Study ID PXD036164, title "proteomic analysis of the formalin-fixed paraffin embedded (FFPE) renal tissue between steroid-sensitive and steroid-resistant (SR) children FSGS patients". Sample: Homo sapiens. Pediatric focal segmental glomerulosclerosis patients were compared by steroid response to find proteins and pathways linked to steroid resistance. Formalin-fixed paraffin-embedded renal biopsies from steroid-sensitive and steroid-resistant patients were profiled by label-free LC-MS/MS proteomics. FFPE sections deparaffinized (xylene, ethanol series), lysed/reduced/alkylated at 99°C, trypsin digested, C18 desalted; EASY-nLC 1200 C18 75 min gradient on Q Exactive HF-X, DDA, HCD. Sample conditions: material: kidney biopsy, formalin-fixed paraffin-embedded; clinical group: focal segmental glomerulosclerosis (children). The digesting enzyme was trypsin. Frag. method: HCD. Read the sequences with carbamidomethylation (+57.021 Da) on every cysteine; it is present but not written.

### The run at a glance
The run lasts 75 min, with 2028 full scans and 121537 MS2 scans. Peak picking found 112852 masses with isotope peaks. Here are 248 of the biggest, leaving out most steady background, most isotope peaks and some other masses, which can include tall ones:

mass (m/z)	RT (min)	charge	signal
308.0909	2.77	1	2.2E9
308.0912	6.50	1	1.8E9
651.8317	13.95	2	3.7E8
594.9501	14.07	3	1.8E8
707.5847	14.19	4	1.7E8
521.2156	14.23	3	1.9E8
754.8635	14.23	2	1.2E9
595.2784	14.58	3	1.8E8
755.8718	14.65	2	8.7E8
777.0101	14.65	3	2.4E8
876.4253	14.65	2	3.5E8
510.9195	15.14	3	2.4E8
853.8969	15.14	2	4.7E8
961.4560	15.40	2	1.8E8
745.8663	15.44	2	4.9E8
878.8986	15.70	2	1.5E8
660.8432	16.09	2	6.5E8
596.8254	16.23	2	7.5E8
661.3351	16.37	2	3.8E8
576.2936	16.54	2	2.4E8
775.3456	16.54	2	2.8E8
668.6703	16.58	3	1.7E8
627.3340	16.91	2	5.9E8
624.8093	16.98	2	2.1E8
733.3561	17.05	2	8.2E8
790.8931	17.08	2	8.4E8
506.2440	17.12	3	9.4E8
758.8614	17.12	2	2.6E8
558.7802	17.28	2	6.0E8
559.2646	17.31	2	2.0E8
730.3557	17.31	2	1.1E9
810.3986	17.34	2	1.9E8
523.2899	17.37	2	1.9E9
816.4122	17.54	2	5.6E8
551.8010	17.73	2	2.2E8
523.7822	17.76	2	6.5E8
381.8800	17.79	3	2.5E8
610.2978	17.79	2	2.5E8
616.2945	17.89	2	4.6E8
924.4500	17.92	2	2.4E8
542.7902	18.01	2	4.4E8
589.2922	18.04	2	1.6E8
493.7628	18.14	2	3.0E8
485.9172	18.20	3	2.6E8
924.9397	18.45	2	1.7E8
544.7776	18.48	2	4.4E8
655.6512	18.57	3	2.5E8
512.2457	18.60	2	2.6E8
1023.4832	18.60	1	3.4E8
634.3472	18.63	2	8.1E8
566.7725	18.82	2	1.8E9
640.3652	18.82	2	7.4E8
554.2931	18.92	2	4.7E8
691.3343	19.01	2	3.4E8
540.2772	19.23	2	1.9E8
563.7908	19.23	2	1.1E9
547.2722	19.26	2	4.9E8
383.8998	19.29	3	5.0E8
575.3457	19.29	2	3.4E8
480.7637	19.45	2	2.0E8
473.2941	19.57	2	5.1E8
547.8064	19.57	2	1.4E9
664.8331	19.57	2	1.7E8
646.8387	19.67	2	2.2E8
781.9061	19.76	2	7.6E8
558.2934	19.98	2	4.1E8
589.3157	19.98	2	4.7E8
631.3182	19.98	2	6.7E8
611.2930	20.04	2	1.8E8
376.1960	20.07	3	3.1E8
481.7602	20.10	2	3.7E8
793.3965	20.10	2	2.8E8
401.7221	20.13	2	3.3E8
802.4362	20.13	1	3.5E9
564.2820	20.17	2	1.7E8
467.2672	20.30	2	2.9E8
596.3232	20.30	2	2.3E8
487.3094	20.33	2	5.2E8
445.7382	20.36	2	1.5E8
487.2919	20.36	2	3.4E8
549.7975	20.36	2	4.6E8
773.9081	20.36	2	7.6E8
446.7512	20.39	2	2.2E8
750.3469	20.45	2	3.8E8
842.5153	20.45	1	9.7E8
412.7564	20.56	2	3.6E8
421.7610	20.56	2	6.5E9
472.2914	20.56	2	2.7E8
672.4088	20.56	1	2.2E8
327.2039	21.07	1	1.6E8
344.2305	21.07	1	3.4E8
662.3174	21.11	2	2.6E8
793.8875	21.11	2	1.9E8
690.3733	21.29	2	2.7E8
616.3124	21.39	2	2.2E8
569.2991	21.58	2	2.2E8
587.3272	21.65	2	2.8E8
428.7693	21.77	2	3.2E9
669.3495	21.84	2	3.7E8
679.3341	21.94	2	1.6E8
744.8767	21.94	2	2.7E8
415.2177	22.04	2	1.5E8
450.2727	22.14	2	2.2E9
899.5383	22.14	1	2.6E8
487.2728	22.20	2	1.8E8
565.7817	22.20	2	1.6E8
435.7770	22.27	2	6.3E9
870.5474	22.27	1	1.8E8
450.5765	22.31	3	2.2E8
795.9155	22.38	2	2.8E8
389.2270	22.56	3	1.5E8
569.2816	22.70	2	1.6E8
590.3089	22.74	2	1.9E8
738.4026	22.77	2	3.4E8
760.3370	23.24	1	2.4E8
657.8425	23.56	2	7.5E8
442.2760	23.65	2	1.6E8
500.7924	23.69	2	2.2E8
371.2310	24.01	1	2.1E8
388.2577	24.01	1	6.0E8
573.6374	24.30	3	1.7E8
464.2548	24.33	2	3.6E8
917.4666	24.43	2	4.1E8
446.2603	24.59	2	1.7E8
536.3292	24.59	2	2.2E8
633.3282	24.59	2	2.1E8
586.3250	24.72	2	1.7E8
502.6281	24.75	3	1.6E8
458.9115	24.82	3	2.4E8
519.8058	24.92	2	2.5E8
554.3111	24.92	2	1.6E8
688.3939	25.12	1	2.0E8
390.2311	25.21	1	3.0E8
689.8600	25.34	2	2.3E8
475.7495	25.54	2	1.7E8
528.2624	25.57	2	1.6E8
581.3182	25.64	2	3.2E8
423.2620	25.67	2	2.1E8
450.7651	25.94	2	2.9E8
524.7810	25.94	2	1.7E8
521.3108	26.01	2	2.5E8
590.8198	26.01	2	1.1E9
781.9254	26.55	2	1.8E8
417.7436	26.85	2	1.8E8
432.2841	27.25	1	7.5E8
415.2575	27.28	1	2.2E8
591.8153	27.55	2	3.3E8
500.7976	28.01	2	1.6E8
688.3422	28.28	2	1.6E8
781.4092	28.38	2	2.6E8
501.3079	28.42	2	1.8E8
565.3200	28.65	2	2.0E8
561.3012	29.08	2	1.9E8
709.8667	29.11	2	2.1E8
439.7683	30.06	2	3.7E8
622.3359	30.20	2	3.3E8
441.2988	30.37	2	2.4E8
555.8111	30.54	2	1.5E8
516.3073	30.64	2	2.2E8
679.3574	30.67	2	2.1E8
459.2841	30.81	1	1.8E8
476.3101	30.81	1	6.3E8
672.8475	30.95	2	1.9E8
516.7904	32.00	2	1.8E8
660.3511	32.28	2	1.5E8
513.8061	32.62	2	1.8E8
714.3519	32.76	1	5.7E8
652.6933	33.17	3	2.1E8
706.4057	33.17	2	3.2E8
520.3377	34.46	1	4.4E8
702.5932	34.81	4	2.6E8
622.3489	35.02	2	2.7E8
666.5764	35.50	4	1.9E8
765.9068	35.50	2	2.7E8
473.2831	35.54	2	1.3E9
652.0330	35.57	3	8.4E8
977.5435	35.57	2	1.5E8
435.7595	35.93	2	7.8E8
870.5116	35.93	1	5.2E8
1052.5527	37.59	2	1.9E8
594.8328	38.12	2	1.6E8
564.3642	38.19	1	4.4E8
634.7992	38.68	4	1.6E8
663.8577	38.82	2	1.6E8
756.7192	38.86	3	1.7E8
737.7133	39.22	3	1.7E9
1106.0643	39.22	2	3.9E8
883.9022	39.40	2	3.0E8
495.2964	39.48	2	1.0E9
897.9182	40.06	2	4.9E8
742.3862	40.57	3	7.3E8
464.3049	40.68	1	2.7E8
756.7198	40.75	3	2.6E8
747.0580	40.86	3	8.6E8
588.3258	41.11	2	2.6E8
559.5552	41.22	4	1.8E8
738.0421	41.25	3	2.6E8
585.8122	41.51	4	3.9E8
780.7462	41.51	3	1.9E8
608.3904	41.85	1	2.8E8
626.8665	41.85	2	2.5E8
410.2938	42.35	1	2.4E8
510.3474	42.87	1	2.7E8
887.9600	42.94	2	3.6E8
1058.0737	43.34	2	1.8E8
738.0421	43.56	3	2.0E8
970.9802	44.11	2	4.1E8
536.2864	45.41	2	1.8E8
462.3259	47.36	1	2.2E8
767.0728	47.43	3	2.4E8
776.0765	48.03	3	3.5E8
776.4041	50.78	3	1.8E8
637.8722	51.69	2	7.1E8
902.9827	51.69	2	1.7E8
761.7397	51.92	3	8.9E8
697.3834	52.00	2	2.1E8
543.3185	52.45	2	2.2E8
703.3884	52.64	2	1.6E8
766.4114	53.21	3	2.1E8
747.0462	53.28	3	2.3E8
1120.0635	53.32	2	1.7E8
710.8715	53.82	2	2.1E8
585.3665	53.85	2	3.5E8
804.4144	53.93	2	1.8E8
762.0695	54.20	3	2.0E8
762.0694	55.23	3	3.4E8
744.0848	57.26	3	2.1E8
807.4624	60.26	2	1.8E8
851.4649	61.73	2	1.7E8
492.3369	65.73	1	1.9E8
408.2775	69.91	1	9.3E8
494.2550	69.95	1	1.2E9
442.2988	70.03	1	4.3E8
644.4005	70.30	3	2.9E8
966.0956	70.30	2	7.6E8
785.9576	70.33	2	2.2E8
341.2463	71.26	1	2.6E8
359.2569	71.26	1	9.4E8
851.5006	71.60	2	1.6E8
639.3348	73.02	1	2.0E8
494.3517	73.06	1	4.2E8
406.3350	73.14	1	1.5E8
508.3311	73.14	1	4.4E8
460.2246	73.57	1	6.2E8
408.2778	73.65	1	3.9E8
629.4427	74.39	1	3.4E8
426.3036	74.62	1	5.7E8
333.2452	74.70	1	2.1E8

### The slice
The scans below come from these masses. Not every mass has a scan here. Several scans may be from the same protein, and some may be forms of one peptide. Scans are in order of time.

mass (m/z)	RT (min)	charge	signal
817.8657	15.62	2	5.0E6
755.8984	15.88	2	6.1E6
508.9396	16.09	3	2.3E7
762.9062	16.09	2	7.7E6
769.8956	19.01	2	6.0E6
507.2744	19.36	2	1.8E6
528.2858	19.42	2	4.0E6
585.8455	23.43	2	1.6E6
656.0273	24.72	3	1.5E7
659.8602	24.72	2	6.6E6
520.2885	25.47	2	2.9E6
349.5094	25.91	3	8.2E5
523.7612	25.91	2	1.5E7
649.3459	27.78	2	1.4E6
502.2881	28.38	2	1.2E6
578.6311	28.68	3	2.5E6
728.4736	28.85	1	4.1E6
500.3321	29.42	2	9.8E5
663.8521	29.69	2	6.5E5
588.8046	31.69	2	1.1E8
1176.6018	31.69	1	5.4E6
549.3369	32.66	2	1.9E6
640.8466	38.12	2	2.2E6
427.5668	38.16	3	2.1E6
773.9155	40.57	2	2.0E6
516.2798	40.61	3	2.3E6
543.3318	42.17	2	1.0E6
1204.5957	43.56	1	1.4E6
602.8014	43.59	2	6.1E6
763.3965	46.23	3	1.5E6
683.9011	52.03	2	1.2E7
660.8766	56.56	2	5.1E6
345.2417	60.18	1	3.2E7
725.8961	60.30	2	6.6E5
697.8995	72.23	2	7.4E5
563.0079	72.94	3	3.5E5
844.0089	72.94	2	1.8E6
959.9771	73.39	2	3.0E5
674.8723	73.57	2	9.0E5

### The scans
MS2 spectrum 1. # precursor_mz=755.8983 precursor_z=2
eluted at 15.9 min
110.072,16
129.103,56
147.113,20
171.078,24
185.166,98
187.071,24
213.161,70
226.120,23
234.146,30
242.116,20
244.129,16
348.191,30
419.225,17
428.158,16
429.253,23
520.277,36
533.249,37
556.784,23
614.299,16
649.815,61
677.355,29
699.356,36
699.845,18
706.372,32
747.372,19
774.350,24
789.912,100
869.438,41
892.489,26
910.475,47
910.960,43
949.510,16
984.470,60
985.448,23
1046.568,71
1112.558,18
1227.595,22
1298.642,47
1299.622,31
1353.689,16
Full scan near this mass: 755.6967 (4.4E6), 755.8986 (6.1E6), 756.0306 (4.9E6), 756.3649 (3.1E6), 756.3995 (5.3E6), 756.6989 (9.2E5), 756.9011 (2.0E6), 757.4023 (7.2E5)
Best hit: IVADKDYSVTANSK (0.99)
Peak annotations:
ion	m/z
a2	185.166
b2	213.161
y12++	649.815
y9	984.470
y1-H2O	129.103
y12	1298.642
y8	869.438
y13++	699.356
y5	520.277
y7	706.372
y3	348.191
y2	234.146
AD internal	187.071
y10++	556.784
y11	1227.595
y1	147.113
parent-NH3++	747.372
y10	1112.558
y4	419.225
DK internal	244.129
y11++	614.299

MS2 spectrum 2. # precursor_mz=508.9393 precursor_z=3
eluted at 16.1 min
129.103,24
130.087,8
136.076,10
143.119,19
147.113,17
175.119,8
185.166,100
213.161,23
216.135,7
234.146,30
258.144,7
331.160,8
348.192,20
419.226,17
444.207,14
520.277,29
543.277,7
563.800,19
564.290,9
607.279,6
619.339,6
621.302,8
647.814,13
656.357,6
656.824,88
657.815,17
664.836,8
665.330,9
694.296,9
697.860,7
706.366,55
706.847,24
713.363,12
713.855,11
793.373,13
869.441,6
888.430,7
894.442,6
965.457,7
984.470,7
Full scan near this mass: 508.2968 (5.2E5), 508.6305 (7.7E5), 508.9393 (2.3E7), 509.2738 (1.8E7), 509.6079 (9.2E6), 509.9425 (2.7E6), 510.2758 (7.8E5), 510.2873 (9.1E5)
Compared with scan 1, this peptide measures about 14.01 Da heavier. Recurring here: scan 1's y1, y2, y3, y4, y5, y7, y8 and y9. Moved by the same mass, divided by the ion's charge: that scan's y10++ to 563.800, y11++ to 621.302, y12++ to 656.824.
Best hit: IVADK[Methyl]DYSVTANSK (0.85); alternatively IVAD[Methyl]KDYSVTANSK (0.05)
Too few site-determining ions to place the modification firmly.
Peak annotations (top candidate):
ion	m/z
a2	185.166
y12++	656.824
y7	706.366
y2	234.146
y5	520.277
y1-H2O	129.103
b2	213.161
y3	348.192
y10++	563.800
y4	419.226
y1	147.113
ADK[Methyl]D internal	444.207
y12-H2O++	647.814
immonium Y	136.076
y11++	621.302
y3-NH3	331.160
y1-NH3	130.087
y2-H2O	216.135
DK[Methyl] internal	258.144
y9	984.470
y8	869.441
y6	619.339
b6	656.357

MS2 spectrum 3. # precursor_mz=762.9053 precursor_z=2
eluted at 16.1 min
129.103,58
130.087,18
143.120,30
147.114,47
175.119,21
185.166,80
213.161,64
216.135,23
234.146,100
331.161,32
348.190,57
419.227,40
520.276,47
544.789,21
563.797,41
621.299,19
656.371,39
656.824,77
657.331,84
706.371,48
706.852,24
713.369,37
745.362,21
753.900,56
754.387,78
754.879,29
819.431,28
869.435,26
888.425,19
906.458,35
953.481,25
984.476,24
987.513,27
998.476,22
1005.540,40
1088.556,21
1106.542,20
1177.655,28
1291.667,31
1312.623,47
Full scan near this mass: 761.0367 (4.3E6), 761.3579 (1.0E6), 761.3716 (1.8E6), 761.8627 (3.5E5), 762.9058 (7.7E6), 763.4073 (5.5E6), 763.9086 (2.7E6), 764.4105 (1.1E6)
Same neutral mass as scan 2, at another charge and at about the same time. Shared peaks include that scan's y4, y5, y7, y8, y9, y10++, y11++ and y12++.
Best hit: IVADK[Methyl]DYSVTANSK (0.70); alternatively IVADKD[Methyl]YSVTANSK (0.15)
Too few site-determining ions to place the modification firmly.
Peak annotations (top candidate):
ion	m/z
y2	234.146
y12++ 13C	657.331
a2	185.166
parent-NH3++	754.387
y12++	656.824
b2	213.161
y1-H2O	129.103
y3	348.190
parent-H2O++	753.900
y7	706.371
y5	520.276
y1	147.114
y12	1312.623
y10++	563.797
b9	1005.540
y4	419.227
b6	656.371
b8	906.458
y3-NH3	331.161
b12	1291.667
b7	819.431
b9-H2O	987.513
y8	869.435
y9	984.476
y2-H2O	216.135
b10-H2O	1088.556
b10-H2O++	544.789
y11++	621.299
y1-NH3	130.087

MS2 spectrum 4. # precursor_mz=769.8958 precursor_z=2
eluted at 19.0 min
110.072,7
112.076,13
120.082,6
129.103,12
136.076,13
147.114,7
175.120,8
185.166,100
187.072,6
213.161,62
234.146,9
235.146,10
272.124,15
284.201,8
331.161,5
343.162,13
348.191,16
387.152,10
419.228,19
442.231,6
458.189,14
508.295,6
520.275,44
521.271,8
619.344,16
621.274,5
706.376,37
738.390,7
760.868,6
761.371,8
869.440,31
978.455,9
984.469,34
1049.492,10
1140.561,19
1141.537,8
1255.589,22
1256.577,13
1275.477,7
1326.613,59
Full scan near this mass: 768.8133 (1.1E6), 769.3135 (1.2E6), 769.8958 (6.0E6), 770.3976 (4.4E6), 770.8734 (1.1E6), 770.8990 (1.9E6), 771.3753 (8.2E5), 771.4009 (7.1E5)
Against scan 1, this peptide measures about 28.00 Da heavier. The peaks in common include scan 1's y1, y2, y3, y4, y5, y7, y8 and y9. Moved by the same mass: scan 1's y10 to 1140.561, y11 to 1255.589, y12 to 1326.613.
Best hit: IVADK[Formyl]DYSVTANSK (0.90)
Peak annotations:
ion	m/z
a2	185.166
b2	213.161
y12	1326.613
y5	520.275
y7	706.376
y9	984.469
y8	869.440
y11	1255.589
y4	419.228
y10	1140.561
y6	619.344
y3	348.191
DK[Formyl] internal	272.124
ADK[Formyl]D internal	458.189
immonium Y	136.076
ADK[Formyl] internal	343.162
y1-H2O	129.103
DK[Formyl]D internal	387.152
y2	234.146
b3	284.201
y1	147.114
VADK[Formyl] internal	442.231
AD internal	187.072
y3-NH3	331.161

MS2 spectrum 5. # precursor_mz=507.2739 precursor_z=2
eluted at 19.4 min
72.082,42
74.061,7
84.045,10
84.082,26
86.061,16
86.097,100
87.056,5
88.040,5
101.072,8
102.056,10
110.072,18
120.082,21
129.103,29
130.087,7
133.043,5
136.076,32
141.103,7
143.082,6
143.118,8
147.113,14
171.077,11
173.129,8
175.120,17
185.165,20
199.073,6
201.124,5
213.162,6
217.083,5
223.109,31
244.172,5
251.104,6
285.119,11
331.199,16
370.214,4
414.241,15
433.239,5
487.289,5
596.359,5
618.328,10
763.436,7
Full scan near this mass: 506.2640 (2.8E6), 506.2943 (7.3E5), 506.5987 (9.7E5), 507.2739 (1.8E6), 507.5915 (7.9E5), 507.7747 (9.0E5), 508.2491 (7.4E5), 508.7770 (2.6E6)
Best hit: SYYLK[Formyl]PSK (0.70)
Peak annotations:
ion	m/z
immonium L/I	86.097
immonium Y	136.076
a2	223.109
y1-H2O	129.103
immonium K-NH3	84.082
y3	331.199
y1	147.113
y6	763.436
y1-NH3	130.087
b2	251.104
y4	487.289

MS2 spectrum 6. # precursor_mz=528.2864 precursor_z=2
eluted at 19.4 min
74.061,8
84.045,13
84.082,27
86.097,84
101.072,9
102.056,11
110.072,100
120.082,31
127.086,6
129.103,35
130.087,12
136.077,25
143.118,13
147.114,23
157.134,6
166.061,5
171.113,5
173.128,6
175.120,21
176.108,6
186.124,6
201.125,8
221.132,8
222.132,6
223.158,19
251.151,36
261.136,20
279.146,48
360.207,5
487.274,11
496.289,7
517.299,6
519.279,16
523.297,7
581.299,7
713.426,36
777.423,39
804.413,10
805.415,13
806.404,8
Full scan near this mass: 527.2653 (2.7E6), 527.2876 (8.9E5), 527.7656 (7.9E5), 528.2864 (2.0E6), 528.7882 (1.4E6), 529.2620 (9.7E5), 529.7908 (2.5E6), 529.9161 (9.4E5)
Best hit: [Formyl]-IHPVSTM[Oxidation]VK (0.35)
Peak annotations:
ion	m/z
immonium H	110.072
immonium L/I	86.097
b2	279.146
y7	777.423
a2	251.151
y1-H2O	129.103
immonium K-NH3	84.082
y1	147.114
b2-H2O	261.136
parent-H2O++	519.279
y1-NH3	130.087
immonium T	74.061
y5	581.299
y5-CH4SO	517.299

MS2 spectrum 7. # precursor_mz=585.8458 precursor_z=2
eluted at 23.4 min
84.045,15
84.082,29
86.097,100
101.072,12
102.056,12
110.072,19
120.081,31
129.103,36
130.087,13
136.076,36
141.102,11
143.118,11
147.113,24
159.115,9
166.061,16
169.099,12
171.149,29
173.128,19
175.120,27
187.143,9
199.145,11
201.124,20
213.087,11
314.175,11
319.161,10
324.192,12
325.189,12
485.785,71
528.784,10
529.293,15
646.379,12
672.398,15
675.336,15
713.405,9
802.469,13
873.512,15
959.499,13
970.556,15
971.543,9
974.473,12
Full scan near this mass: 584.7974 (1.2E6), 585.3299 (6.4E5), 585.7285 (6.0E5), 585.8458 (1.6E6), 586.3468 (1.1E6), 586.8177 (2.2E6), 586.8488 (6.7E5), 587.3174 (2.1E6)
Best hit: ISPAK[Formyl]VAEVTK (0.90)
Peak annotations:
ion	m/z
immonium L/I	86.097
y9++	485.785
y1-H2O	129.103
immonium K-NH3	84.082
y1	147.113
b2	201.124
a2	173.128
y8	873.512
y10++	529.293
immonium E-H2O	84.045
y9	970.556
y1-NH3	130.087
y7	802.469
PA internal	169.099
y6	646.379
immonium E	102.056
PAK[Formyl] internal	325.189
PA-CO internal	141.102

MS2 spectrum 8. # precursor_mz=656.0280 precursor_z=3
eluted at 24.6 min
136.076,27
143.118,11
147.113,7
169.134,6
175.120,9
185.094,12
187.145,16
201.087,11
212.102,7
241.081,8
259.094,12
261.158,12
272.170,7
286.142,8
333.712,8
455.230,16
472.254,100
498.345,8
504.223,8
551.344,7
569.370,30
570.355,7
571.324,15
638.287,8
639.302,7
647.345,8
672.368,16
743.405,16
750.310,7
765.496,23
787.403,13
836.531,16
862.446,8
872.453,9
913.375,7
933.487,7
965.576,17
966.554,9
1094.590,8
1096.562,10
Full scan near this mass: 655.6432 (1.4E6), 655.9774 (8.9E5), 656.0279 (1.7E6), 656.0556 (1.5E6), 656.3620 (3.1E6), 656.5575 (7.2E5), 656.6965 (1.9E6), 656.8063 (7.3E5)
Best hit: EK[Methyl]LIAPVAEEEATVPNNK (0.70); alternatively E[Methyl]KLIAPVAEEEATVPNNK (0.20)
Too few site-determining ions to place the modification firmly.
Peak annotations (top candidate):
ion	m/z
y4	472.254
b5	569.370
b7	765.496
b9	965.576
y7	743.405
b8	836.531
y4-NH3	455.230
y6	672.368
y5	571.324
EE internal	259.094
y2	261.158
AE internal	201.087
y8	872.453
EE-H2O internal	241.081
b6++	333.712
y1	147.113

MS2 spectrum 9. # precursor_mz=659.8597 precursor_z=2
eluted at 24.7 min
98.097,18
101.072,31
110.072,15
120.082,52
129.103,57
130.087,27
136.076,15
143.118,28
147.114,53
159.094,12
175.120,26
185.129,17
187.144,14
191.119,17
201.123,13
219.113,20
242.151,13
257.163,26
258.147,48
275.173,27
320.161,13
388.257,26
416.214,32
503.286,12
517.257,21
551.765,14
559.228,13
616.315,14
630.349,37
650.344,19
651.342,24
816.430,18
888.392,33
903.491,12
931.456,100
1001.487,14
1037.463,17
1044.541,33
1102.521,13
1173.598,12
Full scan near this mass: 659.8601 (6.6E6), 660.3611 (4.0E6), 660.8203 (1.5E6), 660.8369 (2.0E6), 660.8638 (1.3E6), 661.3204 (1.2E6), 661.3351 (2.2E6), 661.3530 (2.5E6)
Best hit: K[Methyl]SADTLWDIQK (0.75); alternatively KSAD[Methyl]TLWDIQK (0.10)
Too few site-determining ions to place the modification firmly.
Peak annotations (top candidate):
ion	m/z
b8	931.456
y1-H2O	129.103
y1	147.114
y2-NH3	258.147
b6	630.349
b9	1044.541
b4	416.214
immonium Q	101.072
y2	275.173
y1-NH3	130.087
y3	388.257
y2-H2O	257.163
parent-NH3++	651.342
b7	816.430
IQ internal	242.151
y7	903.491
immonium W	159.094
y4	503.286

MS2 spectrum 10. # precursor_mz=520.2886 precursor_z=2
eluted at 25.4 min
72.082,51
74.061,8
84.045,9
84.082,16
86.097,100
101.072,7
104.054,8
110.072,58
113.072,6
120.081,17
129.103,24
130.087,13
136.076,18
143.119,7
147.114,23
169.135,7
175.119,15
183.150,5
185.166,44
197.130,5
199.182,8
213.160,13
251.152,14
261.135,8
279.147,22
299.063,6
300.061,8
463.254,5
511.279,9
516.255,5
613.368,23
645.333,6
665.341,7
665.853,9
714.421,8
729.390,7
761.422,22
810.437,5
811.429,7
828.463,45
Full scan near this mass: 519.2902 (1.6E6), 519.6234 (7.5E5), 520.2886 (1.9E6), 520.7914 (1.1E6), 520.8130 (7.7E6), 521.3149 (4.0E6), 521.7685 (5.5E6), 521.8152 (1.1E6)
Best hit: unknown

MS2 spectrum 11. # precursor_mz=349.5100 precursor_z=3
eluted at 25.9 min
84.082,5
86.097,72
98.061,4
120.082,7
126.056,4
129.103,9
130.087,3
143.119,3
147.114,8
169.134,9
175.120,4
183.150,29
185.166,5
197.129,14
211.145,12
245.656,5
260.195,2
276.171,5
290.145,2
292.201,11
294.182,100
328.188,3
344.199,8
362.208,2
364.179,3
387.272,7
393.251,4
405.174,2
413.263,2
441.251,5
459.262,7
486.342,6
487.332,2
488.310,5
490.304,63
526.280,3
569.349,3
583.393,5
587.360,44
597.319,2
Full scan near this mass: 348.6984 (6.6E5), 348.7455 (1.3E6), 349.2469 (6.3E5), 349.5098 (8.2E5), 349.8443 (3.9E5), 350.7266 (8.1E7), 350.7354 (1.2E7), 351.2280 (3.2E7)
Best hit: HPFFLDDR (0.85)
Peak annotations:
ion	m/z
immonium L/I	86.097
immonium F	120.082
y1	175.120
b3-H2O	364.179
y3	405.174
y2	290.145

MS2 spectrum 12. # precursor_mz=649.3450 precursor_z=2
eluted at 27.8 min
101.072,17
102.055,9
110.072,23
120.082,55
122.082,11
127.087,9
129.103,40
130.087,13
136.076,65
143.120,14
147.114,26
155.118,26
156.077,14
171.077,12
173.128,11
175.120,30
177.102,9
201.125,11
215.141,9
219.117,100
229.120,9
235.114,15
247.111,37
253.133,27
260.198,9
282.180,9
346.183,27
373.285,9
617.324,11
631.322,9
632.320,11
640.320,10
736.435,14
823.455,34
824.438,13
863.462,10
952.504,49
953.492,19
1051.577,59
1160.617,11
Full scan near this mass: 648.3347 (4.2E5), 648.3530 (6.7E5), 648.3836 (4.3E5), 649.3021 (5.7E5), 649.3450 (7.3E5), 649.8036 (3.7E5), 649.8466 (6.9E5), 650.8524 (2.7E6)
Best hit: M[Oxidation]VVESAYE[Methyl]VIK (0.65)
Peak annotations:
ion	m/z
a2	219.117
immonium Y	136.076
y9	1051.577
y8	952.504
y1-H2O	129.103
b2	247.111
y7	823.455
b3	346.183
y1	147.114
y6	736.435
y1-NH3	130.087
VE-CO internal	201.125
immonium E	102.055
y2	260.198
VE internal	229.120
b3-CH4SO	282.180

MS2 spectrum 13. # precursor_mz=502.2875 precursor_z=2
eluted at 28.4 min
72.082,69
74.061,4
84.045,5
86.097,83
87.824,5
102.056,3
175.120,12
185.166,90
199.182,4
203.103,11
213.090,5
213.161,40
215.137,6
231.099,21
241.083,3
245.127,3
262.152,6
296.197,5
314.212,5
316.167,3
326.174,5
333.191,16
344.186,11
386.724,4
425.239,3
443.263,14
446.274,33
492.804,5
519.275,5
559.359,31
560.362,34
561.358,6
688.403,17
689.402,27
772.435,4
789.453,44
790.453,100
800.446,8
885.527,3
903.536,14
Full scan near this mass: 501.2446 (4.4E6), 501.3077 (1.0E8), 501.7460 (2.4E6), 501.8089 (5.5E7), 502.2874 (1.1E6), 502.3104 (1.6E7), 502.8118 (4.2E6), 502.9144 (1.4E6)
Best hit: IMAELLTGR (0.99)
Peak annotations:
ion	m/z
immonium L/I	86.097
y4	446.274
y5	559.359
y6	688.403
y3	333.191
y1	175.120
immonium E-H2O	84.045
immonium T	74.061
b7	772.435
b3	316.167
immonium E	102.056

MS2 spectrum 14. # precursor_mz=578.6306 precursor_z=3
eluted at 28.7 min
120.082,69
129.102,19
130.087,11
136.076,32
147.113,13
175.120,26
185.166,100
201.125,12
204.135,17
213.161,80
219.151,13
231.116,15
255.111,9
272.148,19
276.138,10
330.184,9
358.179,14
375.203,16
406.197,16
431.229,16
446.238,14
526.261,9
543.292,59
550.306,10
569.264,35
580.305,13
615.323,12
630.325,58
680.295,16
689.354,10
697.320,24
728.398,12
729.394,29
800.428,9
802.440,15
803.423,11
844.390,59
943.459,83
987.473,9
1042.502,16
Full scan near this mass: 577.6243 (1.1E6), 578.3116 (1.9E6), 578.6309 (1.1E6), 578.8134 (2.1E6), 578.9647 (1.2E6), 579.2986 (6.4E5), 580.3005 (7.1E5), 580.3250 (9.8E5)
Best hit: FNHSIFTSAVSPAAER (0.90)
Peak annotations:
ion	m/z
immonium F	120.082
y5	543.292
y6	630.325
y7	729.394
y1	175.120
y5++	272.148
y3	375.203
y4	446.238
y5-NH3	526.261
b9-H2O	987.473
y8	800.428

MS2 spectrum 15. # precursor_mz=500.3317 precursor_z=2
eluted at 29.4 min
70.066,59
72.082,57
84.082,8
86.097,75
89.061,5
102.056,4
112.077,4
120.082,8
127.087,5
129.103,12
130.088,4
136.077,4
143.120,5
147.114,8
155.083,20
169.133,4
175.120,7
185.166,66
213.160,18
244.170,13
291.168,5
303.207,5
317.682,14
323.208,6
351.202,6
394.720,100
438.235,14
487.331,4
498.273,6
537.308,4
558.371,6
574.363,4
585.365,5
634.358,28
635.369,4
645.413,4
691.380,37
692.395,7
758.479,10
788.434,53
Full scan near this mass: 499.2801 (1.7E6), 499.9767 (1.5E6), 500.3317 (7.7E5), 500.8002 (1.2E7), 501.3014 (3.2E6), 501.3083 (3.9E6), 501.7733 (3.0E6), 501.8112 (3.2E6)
Best hit: VVRPLFLR (0.75)
Peak annotations:
ion	m/z
immonium L/I	86.097
immonium P	70.066
immonium V	72.082
immonium F	120.082
y1	175.120
y5++	323.208
y5	645.413

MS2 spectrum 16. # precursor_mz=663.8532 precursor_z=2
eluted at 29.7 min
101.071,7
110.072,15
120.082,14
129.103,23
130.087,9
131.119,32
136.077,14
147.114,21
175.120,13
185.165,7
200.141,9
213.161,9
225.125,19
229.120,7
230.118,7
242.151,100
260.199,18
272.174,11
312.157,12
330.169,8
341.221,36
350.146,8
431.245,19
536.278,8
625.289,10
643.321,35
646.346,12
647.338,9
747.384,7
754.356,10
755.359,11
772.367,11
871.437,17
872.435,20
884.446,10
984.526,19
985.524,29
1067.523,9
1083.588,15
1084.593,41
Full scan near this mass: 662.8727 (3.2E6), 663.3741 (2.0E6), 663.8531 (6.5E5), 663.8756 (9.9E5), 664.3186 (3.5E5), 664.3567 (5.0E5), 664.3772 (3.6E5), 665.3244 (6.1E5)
Best hit: [Acetyl]-SVTLHTDVGDIK (0.99)
Peak annotations:
ion	m/z
y1-H2O	129.103
y1	147.114
y2	260.199
immonium H	110.072
b3-H2O	312.157
y6	646.346
y8	884.446
y1-NH3	130.087
b3	330.169
b2	229.120
Likely also present: IQVLVEPDHFK/2 at m/z 662.87, with b2 242.151, b3 341.221, y3 431.245, y5 643.321, y6 772.367, y7 871.437, y8 984.526, y9 1083.588

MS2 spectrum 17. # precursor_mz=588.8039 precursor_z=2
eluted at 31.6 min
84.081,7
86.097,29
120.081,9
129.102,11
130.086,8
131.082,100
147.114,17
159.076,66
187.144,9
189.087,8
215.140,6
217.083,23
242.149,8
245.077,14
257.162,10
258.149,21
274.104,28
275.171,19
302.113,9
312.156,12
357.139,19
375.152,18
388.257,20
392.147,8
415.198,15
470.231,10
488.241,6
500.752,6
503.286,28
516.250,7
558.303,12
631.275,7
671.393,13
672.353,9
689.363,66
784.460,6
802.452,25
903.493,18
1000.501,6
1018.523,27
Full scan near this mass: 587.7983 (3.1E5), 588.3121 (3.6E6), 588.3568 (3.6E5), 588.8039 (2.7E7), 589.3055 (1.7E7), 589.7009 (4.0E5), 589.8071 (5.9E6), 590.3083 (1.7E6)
Best hit: SADTLWDIQK (0.99)
Peak annotations:
ion	m/z
a2	131.082
b2	159.076
y5	689.363
immonium L/I	86.097
y4	503.286
b3	274.104
y8	1018.523
y6	802.452
DT internal	217.083
y2-NH3	258.149
y3	388.257
y2	275.171
b4-H2O	357.139
b4	375.152
y7	903.493
y1	147.114
LWD internal	415.198
y1-H2O	129.102
b5-H2O	470.231
y2-H2O	257.162
WD internal	302.113
TL-CO internal	187.144
y1-NH3	130.086
DT-CO internal	189.087
IQ internal	242.149
DTLW internal	516.250
immonium K-NH3	84.081
y8-H2O	1000.501
TL internal	215.140
y8-H2O++	500.752
b5	488.241

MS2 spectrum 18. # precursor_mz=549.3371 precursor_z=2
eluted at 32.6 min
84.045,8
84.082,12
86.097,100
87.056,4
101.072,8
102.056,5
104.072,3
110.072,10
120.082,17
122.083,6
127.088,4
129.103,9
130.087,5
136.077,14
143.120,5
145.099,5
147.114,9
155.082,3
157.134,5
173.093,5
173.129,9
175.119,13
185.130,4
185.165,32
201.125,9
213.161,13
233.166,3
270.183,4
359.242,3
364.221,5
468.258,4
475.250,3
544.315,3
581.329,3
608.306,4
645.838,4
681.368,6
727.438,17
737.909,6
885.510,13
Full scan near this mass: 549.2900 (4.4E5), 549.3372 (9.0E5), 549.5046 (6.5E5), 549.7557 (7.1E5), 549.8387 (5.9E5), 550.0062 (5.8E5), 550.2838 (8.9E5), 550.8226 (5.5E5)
Best hit: LVGTPGAELLK (0.90)
Peak annotations:
ion	m/z
immonium L/I	86.097
a2	185.165
y7	727.438
y9	885.510
b2	213.161
immonium K-NH3	84.082
y1-H2O	129.103
y1	147.114
immonium E-H2O	84.045
immonium E	102.056
y7++	364.221
y1-NH3	130.087
PG-CO internal	127.088
b3	270.183
PG internal	155.082
PGAELL internal	581.329

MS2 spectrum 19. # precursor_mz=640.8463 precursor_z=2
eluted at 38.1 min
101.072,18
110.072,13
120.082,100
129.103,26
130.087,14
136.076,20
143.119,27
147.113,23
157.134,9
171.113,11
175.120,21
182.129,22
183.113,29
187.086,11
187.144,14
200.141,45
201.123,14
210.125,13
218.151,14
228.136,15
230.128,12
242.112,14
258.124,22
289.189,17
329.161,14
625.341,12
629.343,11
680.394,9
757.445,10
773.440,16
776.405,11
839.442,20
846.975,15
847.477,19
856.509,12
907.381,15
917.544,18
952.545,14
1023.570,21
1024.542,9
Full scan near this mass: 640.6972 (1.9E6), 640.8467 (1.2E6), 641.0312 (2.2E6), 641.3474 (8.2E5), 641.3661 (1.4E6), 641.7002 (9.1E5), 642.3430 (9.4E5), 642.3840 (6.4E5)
Best hit: AWALDVAELHR (0.99)
Peak annotations:
ion	m/z
b2	258.124
y1	175.120
y9	1023.570
y7	839.442
b3	329.161
immonium H	110.072
a2	230.128
y5	625.341

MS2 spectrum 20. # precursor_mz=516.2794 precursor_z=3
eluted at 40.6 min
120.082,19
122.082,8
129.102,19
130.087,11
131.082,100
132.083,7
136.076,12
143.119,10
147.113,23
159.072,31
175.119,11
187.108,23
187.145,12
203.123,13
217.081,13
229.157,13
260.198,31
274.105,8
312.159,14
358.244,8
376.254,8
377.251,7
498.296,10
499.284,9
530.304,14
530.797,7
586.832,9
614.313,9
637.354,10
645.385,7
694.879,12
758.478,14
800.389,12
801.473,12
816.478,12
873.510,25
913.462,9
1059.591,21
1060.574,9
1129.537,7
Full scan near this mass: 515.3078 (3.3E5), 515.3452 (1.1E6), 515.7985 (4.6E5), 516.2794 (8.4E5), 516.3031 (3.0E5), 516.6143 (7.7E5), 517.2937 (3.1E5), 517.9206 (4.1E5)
Relative to scan 17, this peptide measures about 370.22 Da heavier. Shared peaks include that scan's b3 and y1. Shifted by that mass: scan 17's y2 to 645.385 (y5 here), y3 to 758.478 (y6 here), y4 to 873.510 (y7 here), y5 to 1059.591 (y8 here).
Best hit: SADTLWDIQK[Methyl]DLK (0.70); alternatively SADTLWDIQKD[Methyl]LK (0.15)
Too few site-determining ions to place the modification firmly.
Peak annotations (top candidate):
ion	m/z
a2	131.082
y2	260.198
y7	873.510
y1	147.113
y8	1059.591
y1-H2O	129.102
y8++	530.304
y6	758.478
DT internal	217.081
y11++	694.879
y1-NH3	130.087
y10++	637.354
y9++	586.832
b3	274.105
y5	645.385

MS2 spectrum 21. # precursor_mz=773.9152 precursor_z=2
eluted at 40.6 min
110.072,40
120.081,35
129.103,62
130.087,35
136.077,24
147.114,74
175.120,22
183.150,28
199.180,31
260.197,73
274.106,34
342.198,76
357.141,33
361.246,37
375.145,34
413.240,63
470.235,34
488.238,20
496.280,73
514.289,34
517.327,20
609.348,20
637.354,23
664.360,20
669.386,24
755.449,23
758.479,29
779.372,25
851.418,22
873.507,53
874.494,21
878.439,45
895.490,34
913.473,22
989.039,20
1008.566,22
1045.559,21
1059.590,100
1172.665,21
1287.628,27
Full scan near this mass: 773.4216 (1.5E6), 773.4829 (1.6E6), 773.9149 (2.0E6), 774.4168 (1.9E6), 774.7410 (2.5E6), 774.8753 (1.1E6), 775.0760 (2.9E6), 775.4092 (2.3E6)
Compared with scan 17, the neutral mass is about 370.22 Da heavier. Recurring here: that scan's b3, b4, b5 and y1. Shifted by that mass: scan 17's y3 to 758.479 (y6 here), y4 to 873.507 (y7 here), y5 to 1059.590 (y8 here), y6 to 1172.665 (y9 here).
Best hit: SADTLWDIQK[Methyl]DLK (0.70); alternatively SADTLWDIQKD[Methyl]LK (0.15)
Too few site-determining ions to place the modification firmly.
Peak annotations (top candidate):
ion	m/z
y8	1059.590
y1	147.114
y2	260.197
y1-H2O	129.103
y7	873.507
y1-NH3	130.087
b3	274.106
b4	375.145
b4-H2O	357.141
y6	758.479
b11	1287.628
y10++	637.354
y9	1172.665
y4	517.327
b5	488.238

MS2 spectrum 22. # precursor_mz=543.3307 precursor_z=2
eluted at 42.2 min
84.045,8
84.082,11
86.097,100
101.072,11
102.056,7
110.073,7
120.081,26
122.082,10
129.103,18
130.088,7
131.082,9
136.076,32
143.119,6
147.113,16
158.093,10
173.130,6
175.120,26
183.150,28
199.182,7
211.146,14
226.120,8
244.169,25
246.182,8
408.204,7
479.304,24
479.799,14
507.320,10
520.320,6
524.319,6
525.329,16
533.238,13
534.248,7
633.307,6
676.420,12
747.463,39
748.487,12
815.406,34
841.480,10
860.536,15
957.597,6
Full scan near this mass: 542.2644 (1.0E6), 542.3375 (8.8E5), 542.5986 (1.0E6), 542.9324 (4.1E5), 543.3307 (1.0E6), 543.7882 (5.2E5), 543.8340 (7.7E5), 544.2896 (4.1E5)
Best hit: GAPLAK[Formyl]VVFR (0.90)
Peak annotations:
ion	m/z
immonium L/I	86.097
y6	747.463
PL-CO internal	183.150
immonium F	120.081
y1	175.120
y8++	479.304
y7	860.536
PL internal	211.146
y5	676.420
a2	101.072
y1-NH3	158.093
b3	226.120
y4	520.320
y8	957.597

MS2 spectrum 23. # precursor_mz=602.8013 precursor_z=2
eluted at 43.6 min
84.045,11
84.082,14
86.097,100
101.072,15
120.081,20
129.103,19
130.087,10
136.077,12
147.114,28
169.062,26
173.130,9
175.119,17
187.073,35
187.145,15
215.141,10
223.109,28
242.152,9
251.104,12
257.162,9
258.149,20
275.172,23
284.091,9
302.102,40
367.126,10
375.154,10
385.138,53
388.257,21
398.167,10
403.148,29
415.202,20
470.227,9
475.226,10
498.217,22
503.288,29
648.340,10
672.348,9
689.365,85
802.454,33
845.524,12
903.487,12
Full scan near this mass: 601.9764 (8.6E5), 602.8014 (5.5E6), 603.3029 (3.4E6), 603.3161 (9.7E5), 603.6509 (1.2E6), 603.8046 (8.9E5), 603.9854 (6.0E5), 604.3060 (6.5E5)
Compared with scan 17, the neutral mass is about 27.99 Da heavier. Shared peaks include scan 17's y1, y2, y3, y4, y5, y6 and y7. Shifted by that mass: that scan's b2 to 187.073, b3 to 302.102, b4 to 403.148.
Best hit: [Formyl]-SADTLWDIQK (0.90)
Peak annotations:
ion	m/z
immonium L/I	86.097
y5	689.365
b4-H2O	385.138
b3	302.102
b2	187.073
y6	802.454
y4	503.288
b4	403.148
y1	147.114
b2-H2O	169.062
y2	275.172
b5-H2O	498.217
y3	388.257
LWD internal	415.202
y2-NH3	258.149
y1-H2O	129.103
immonium Q	101.072
TL-CO internal	187.145
immonium K-NH3	84.082
y7	903.487
immonium Q-NH3	84.045
y1-NH3	130.087
a4	375.154
TL internal	215.141
IQ internal	242.152
b3-H2O	284.091
y2-H2O	257.162
y5-NH3	672.348

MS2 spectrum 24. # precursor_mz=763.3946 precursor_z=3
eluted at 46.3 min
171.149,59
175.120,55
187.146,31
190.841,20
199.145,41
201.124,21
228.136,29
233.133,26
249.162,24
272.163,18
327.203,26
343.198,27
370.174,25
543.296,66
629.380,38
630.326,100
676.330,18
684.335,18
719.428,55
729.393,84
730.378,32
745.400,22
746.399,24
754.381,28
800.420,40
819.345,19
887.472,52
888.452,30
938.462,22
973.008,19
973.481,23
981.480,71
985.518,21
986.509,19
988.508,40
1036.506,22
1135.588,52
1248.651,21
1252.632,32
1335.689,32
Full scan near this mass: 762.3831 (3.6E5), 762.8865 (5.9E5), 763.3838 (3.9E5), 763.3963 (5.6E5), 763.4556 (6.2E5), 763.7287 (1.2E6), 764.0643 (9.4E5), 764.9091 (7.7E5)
Compared with scan 14, this peptide measures about 554.29 Da heavier. Recurring here: scan 14's y1, y5, y6, y7 and y8.
Best hit: VVQPMFNHSIFTSAVSPAAER (0.99)
Peak annotations:
ion	m/z
y6	630.326
y7	729.393
y18++	981.480
y5	543.296
a2	171.149
y1	175.120
y11	1135.588
y9	887.472
b2	199.145
y8	800.420
y10	988.508
y13	1335.689
VQ internal	228.136
b3	327.203
y19-H2O++	1036.506
SI internal	201.124
y12	1248.651

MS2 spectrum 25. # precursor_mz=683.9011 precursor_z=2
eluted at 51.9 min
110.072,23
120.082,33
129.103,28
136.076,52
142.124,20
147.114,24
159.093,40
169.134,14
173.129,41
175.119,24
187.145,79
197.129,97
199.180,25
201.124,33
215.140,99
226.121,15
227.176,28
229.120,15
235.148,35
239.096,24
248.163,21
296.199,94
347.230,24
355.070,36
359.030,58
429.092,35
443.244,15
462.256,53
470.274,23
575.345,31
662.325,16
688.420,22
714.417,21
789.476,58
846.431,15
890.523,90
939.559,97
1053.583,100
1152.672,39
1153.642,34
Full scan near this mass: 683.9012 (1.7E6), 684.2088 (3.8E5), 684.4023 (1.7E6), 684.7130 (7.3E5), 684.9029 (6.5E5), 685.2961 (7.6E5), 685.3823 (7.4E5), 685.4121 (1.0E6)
Best hit: LTVYTTLIDVTK (0.99)
Peak annotations:
ion	m/z
y9	1053.583
b2	215.140
b2-H2O	197.129
b3-H2O	296.199
y8	890.523
a2	187.145
y7	789.476
y4	462.256
immonium Y	136.076
TV-CO internal	173.129
y10	1152.672
TV internal	201.124
y5	575.345
y1-H2O	129.103
LI internal	227.176
LI-CO internal	199.180
y3	347.230
y1	147.114
y6	688.420
y2	248.163
ID internal	229.120

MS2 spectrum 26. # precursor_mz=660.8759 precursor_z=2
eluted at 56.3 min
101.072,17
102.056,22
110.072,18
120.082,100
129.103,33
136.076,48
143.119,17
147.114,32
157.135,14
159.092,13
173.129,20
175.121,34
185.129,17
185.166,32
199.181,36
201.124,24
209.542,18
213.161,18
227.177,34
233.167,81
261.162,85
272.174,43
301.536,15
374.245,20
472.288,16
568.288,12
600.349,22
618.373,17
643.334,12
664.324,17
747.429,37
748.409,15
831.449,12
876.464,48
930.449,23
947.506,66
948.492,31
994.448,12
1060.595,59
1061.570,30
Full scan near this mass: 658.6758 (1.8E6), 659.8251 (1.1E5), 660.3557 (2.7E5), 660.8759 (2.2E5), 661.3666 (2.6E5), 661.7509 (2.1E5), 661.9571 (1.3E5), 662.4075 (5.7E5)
Best hit: LFLAEFQSIPR (0.99)
Peak annotations:
ion	m/z
immonium F	120.082
b2	261.162
a2	233.167
y8	947.506
y9	1060.595
y7	876.464
y2	272.174
y6	747.429
y1	175.121
SI internal	201.124
immonium E	102.056
y5	600.349
b3	374.245
SI-CO internal	173.129
LA internal	185.129
immonium Q	101.072
y4	472.288
LA-CO internal	157.135
b7-H2O	831.449

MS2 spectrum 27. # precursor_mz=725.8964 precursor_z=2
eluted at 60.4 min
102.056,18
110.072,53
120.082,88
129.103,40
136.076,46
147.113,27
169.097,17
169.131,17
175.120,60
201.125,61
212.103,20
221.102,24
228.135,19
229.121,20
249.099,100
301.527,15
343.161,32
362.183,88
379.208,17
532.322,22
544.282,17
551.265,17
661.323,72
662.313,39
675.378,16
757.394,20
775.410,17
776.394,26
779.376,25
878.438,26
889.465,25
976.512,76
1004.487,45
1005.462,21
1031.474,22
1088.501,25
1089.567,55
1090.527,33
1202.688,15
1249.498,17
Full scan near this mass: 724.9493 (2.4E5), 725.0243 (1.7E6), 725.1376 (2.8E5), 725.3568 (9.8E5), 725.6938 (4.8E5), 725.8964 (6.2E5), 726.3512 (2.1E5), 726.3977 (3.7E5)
Best hit: [Gln->pyro-Glu]-QHLLSIDEPLFR (0.99)
Peak annotations:
ion	m/z
b2	249.099
immonium F	120.082
b3	362.183
y8	976.512
LS internal	201.125
y1	175.120
immonium H	110.072
y6	776.394
y7	889.465
a2	221.102
y4	532.322
immonium E	102.056
b5-H2O	544.282
b6	675.378
y10	1202.688

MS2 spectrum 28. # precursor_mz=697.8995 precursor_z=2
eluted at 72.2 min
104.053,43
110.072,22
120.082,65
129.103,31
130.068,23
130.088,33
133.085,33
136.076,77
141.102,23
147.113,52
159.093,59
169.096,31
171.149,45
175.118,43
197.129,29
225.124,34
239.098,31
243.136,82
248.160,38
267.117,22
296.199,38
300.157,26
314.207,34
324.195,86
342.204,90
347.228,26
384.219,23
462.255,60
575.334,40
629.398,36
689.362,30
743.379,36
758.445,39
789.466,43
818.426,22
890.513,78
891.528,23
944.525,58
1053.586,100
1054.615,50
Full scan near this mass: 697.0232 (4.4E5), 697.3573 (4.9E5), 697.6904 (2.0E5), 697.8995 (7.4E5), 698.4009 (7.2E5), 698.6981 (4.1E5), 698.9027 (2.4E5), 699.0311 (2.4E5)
Compared with scan 25, the neutral mass is about 28.00 Da heavier. The peaks in common include scan 25's y1, y2, y3, y4, y5, y7, y8 and y9. Shifted by that mass: scan 25's b2 to 243.136.
Best hit: [Formyl]-LTVYTTLIDVTK (0.85)
Peak annotations:
ion	m/z
y9	1053.586
b3	342.204
b3-H2O	324.195
b2	243.136
y8	890.513
immonium Y	136.076
y4	462.255
y1	147.113
y7	789.466
y5	575.334
y2	248.160
b2-H2O	225.124
a3	314.207
y1-NH3	130.088
y1-H2O	129.103
b6-H2O	689.362
y3	347.228

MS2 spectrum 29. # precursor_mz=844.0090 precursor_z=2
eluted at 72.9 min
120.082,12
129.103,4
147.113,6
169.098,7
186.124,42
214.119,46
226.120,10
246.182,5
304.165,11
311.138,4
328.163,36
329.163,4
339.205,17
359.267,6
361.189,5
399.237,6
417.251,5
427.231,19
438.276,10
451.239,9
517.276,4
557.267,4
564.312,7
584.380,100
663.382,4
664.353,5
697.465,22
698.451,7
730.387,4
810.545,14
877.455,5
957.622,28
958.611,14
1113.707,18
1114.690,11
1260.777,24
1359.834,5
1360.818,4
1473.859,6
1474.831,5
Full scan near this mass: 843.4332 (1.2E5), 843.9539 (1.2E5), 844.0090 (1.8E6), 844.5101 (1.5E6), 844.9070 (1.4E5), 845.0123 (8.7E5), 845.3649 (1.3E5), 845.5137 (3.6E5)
Best hit: NVNVFK[Formyl]FIIPQIVK (0.90)
Peak annotations:
ion	m/z
y5	584.380
b2	214.119
a2	186.124
b3	328.163
y8	957.622
y10	1260.777
y6	697.465
b4	427.231
y9	1113.707
IPQ internal	339.205
y7	810.545
immonium F	120.082
FK[Formyl] internal	304.165
PQIV internal	438.276
PQ internal	226.120
FK[Formyl]F internal	451.239
y1	147.113
a4	399.237
y3	359.267
b7	877.455
y11	1359.834
NVF internal	361.189
y2	246.182
K[Formyl]FI internal	417.251
NVFK[Formyl] internal	517.276
b6	730.387
y1-H2O	129.103
b3-NH3	311.138
b5-NH3	557.267

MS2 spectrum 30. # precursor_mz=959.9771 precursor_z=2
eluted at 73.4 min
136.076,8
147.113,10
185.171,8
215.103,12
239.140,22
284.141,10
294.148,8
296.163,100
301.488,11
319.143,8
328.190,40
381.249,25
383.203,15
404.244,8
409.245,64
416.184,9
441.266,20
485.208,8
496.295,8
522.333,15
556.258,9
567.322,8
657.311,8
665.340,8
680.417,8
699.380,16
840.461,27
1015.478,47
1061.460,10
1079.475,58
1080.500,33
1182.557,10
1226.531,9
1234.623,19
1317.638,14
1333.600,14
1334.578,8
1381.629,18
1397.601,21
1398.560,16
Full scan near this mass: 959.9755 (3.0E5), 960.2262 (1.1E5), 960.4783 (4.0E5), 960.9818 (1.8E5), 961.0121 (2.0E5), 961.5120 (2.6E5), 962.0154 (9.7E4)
Best hit: [Formyl]-LPGLLGNFPGPFEEEM[Oxidation]K (0.75); alternatively [Formyl]-LPGLLGNFP[Oxidation]GPFEEEMK (0.15)
Too few site-determining ions to place the modification firmly.
Peak annotations (top candidate):
ion	m/z
b3	296.163
b4	409.245
y9	1079.475
y9-CH4SO	1015.478
b8	840.461
a4	381.249
b2	239.140
y12	1397.601
b5	522.333
y12-CH4SO	1333.600
y1	147.113
y9-H2O	1061.460
y10	1226.531
y2	294.148
GNF internal	319.143

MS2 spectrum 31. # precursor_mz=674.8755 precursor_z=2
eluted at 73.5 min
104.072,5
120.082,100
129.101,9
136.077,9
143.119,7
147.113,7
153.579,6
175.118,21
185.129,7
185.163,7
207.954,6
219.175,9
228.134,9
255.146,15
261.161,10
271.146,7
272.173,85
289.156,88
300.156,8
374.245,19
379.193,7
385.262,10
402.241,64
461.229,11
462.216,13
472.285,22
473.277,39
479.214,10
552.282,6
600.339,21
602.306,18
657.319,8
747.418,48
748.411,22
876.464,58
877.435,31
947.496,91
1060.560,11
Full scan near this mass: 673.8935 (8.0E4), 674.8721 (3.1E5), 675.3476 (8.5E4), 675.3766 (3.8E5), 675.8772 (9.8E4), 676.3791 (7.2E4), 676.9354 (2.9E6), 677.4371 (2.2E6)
Against scan 26, the neutral mass is about 28.00 Da heavier. Shared peaks include that scan's y1, y2, y4, y5, y6, y7 and y8. Shifted by that mass: that scan's b2 to 289.156, b3 to 402.241.
Best hit: [Formyl]-LFLAEFQSIPR (0.90)
Peak annotations:
ion	m/z
immonium F	120.082
y8	947.496
b2	289.156
y2	272.173
b3	402.241
y7	876.464
y6	747.418
b4	473.277
b7	877.435
y4	472.285
y5	600.339
y1	175.118
a3	374.245
y2-NH3	255.146
y9	1060.560
a2	261.161
y3	385.262
b2-H2O	271.146
LA internal	185.129

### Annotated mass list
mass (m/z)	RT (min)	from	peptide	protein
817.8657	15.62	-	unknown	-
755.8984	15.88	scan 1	IVADKDYSVTANSK	LDHB
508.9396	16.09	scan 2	IVADK[Methyl]DYSVTANSK (site uncertain)	LDHB
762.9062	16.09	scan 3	IVADK[Methyl]DYSVTANSK (site uncertain)	LDHB
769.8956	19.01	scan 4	IVADK[Formyl]DYSVTANSK	LDHB
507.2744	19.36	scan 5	SYYLK[Formyl]PSK (uncertain)	NIPSNAP3A, if the peptide is right
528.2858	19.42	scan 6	[Formyl]-IHPVSTM[Oxidation]VK (only a guess)	LDHB, if the peptide is right
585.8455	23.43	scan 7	ISPAK[Formyl]VAEVTK	HMGCL
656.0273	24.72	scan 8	EK[Methyl]LIAPVAEEEATVPNNK (site uncertain)	LDHB
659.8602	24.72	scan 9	K[Methyl]SADTLWDIQK (site uncertain)	LDHB
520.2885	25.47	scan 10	unknown	-
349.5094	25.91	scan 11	HPFFLDDR	ASAH1
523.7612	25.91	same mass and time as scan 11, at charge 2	HPFFLDDR	ASAH1
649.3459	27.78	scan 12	M[Oxidation]VVESAYE[Methyl]VIK (uncertain)	LDHB, if the peptide is right
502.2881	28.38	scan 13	IMAELLTGR	MAPK14
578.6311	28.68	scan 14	FNHSIFTSAVSPAAER	SLC4A4 (or a close relative)
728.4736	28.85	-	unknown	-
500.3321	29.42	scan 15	VVRPLFLR (uncertain)	REEP6, if the peptide is right
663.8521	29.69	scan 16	[Acetyl]-SVTLHTDVGDIK	PPIL3
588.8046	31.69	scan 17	SADTLWDIQK	LDHB
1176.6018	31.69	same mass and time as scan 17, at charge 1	SADTLWDIQK	LDHB
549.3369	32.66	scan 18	LVGTPGAELLK	MAPK14
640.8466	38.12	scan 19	AWALDVAELHR	GPT
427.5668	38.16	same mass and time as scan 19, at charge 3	AWALDVAELHR	GPT
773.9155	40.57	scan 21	SADTLWDIQK[Methyl]DLK (site uncertain)	LDHB
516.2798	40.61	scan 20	SADTLWDIQK[Methyl]DLK (site uncertain)	LDHB
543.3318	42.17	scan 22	GAPLAK[Formyl]VVFR	RPL8
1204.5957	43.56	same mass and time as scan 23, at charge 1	[Formyl]-SADTLWDIQK	LDHB
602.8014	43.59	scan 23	[Formyl]-SADTLWDIQK	LDHB
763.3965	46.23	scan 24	VVQPMFNHSIFTSAVSPAAER	SLC4A4 (or a close relative)
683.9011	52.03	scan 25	LTVYTTLIDVTK	ASAH1
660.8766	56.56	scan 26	LFLAEFQSIPR	PTPRC
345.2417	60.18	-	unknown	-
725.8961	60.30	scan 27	[Gln->pyro-Glu]-QHLLSIDEPLFR	RNF213
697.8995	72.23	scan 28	[Formyl]-LTVYTTLIDVTK	ASAH1
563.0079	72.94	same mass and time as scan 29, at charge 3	NVNVFK[Formyl]FIIPQIVK	LDHB
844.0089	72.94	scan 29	NVNVFK[Formyl]FIIPQIVK	LDHB
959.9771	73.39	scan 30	[Formyl]-LPGLLGNFPGPFEEEM[Oxidation]K (site uncertain)	ASAH1
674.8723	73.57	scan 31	[Formyl]-LFLAEFQSIPR	PTPRC

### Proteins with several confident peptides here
- Scans 1, 2, 3, 4, 8, 9, 17, 20, 21, 23 and 29: 6 peptides of L-lactate dehydrogenase B chain (LDHB, P07195). These scans cover residues 6-23, 78-91, 114-127 and 319-332 of its 334 residues. Scans 6 and 12 may belong here too.
- Scans 11, 25, 28 and 30: 3 peptides of Acid ceramidase (ASAH1, Q13510). These scans cover residues 101-117, 326-333 and 367-378 of its 395 residues.
- Scans 13 and 18: 2 peptides of Mitogen-activated protein kinase 14 (MAPK14, Q16539). These scans cover residues 212-220 and 238-248 of its 360 residues.
- Scans 14 and 24: 2 peptides of Isoform 2 of Electrogenic sodium bicarbonate cotransporter 1 (SLC4A4, Q9Y6R1-2). These scans cover residues 27-47 of its 1035 residues. Each could also come from a close relative.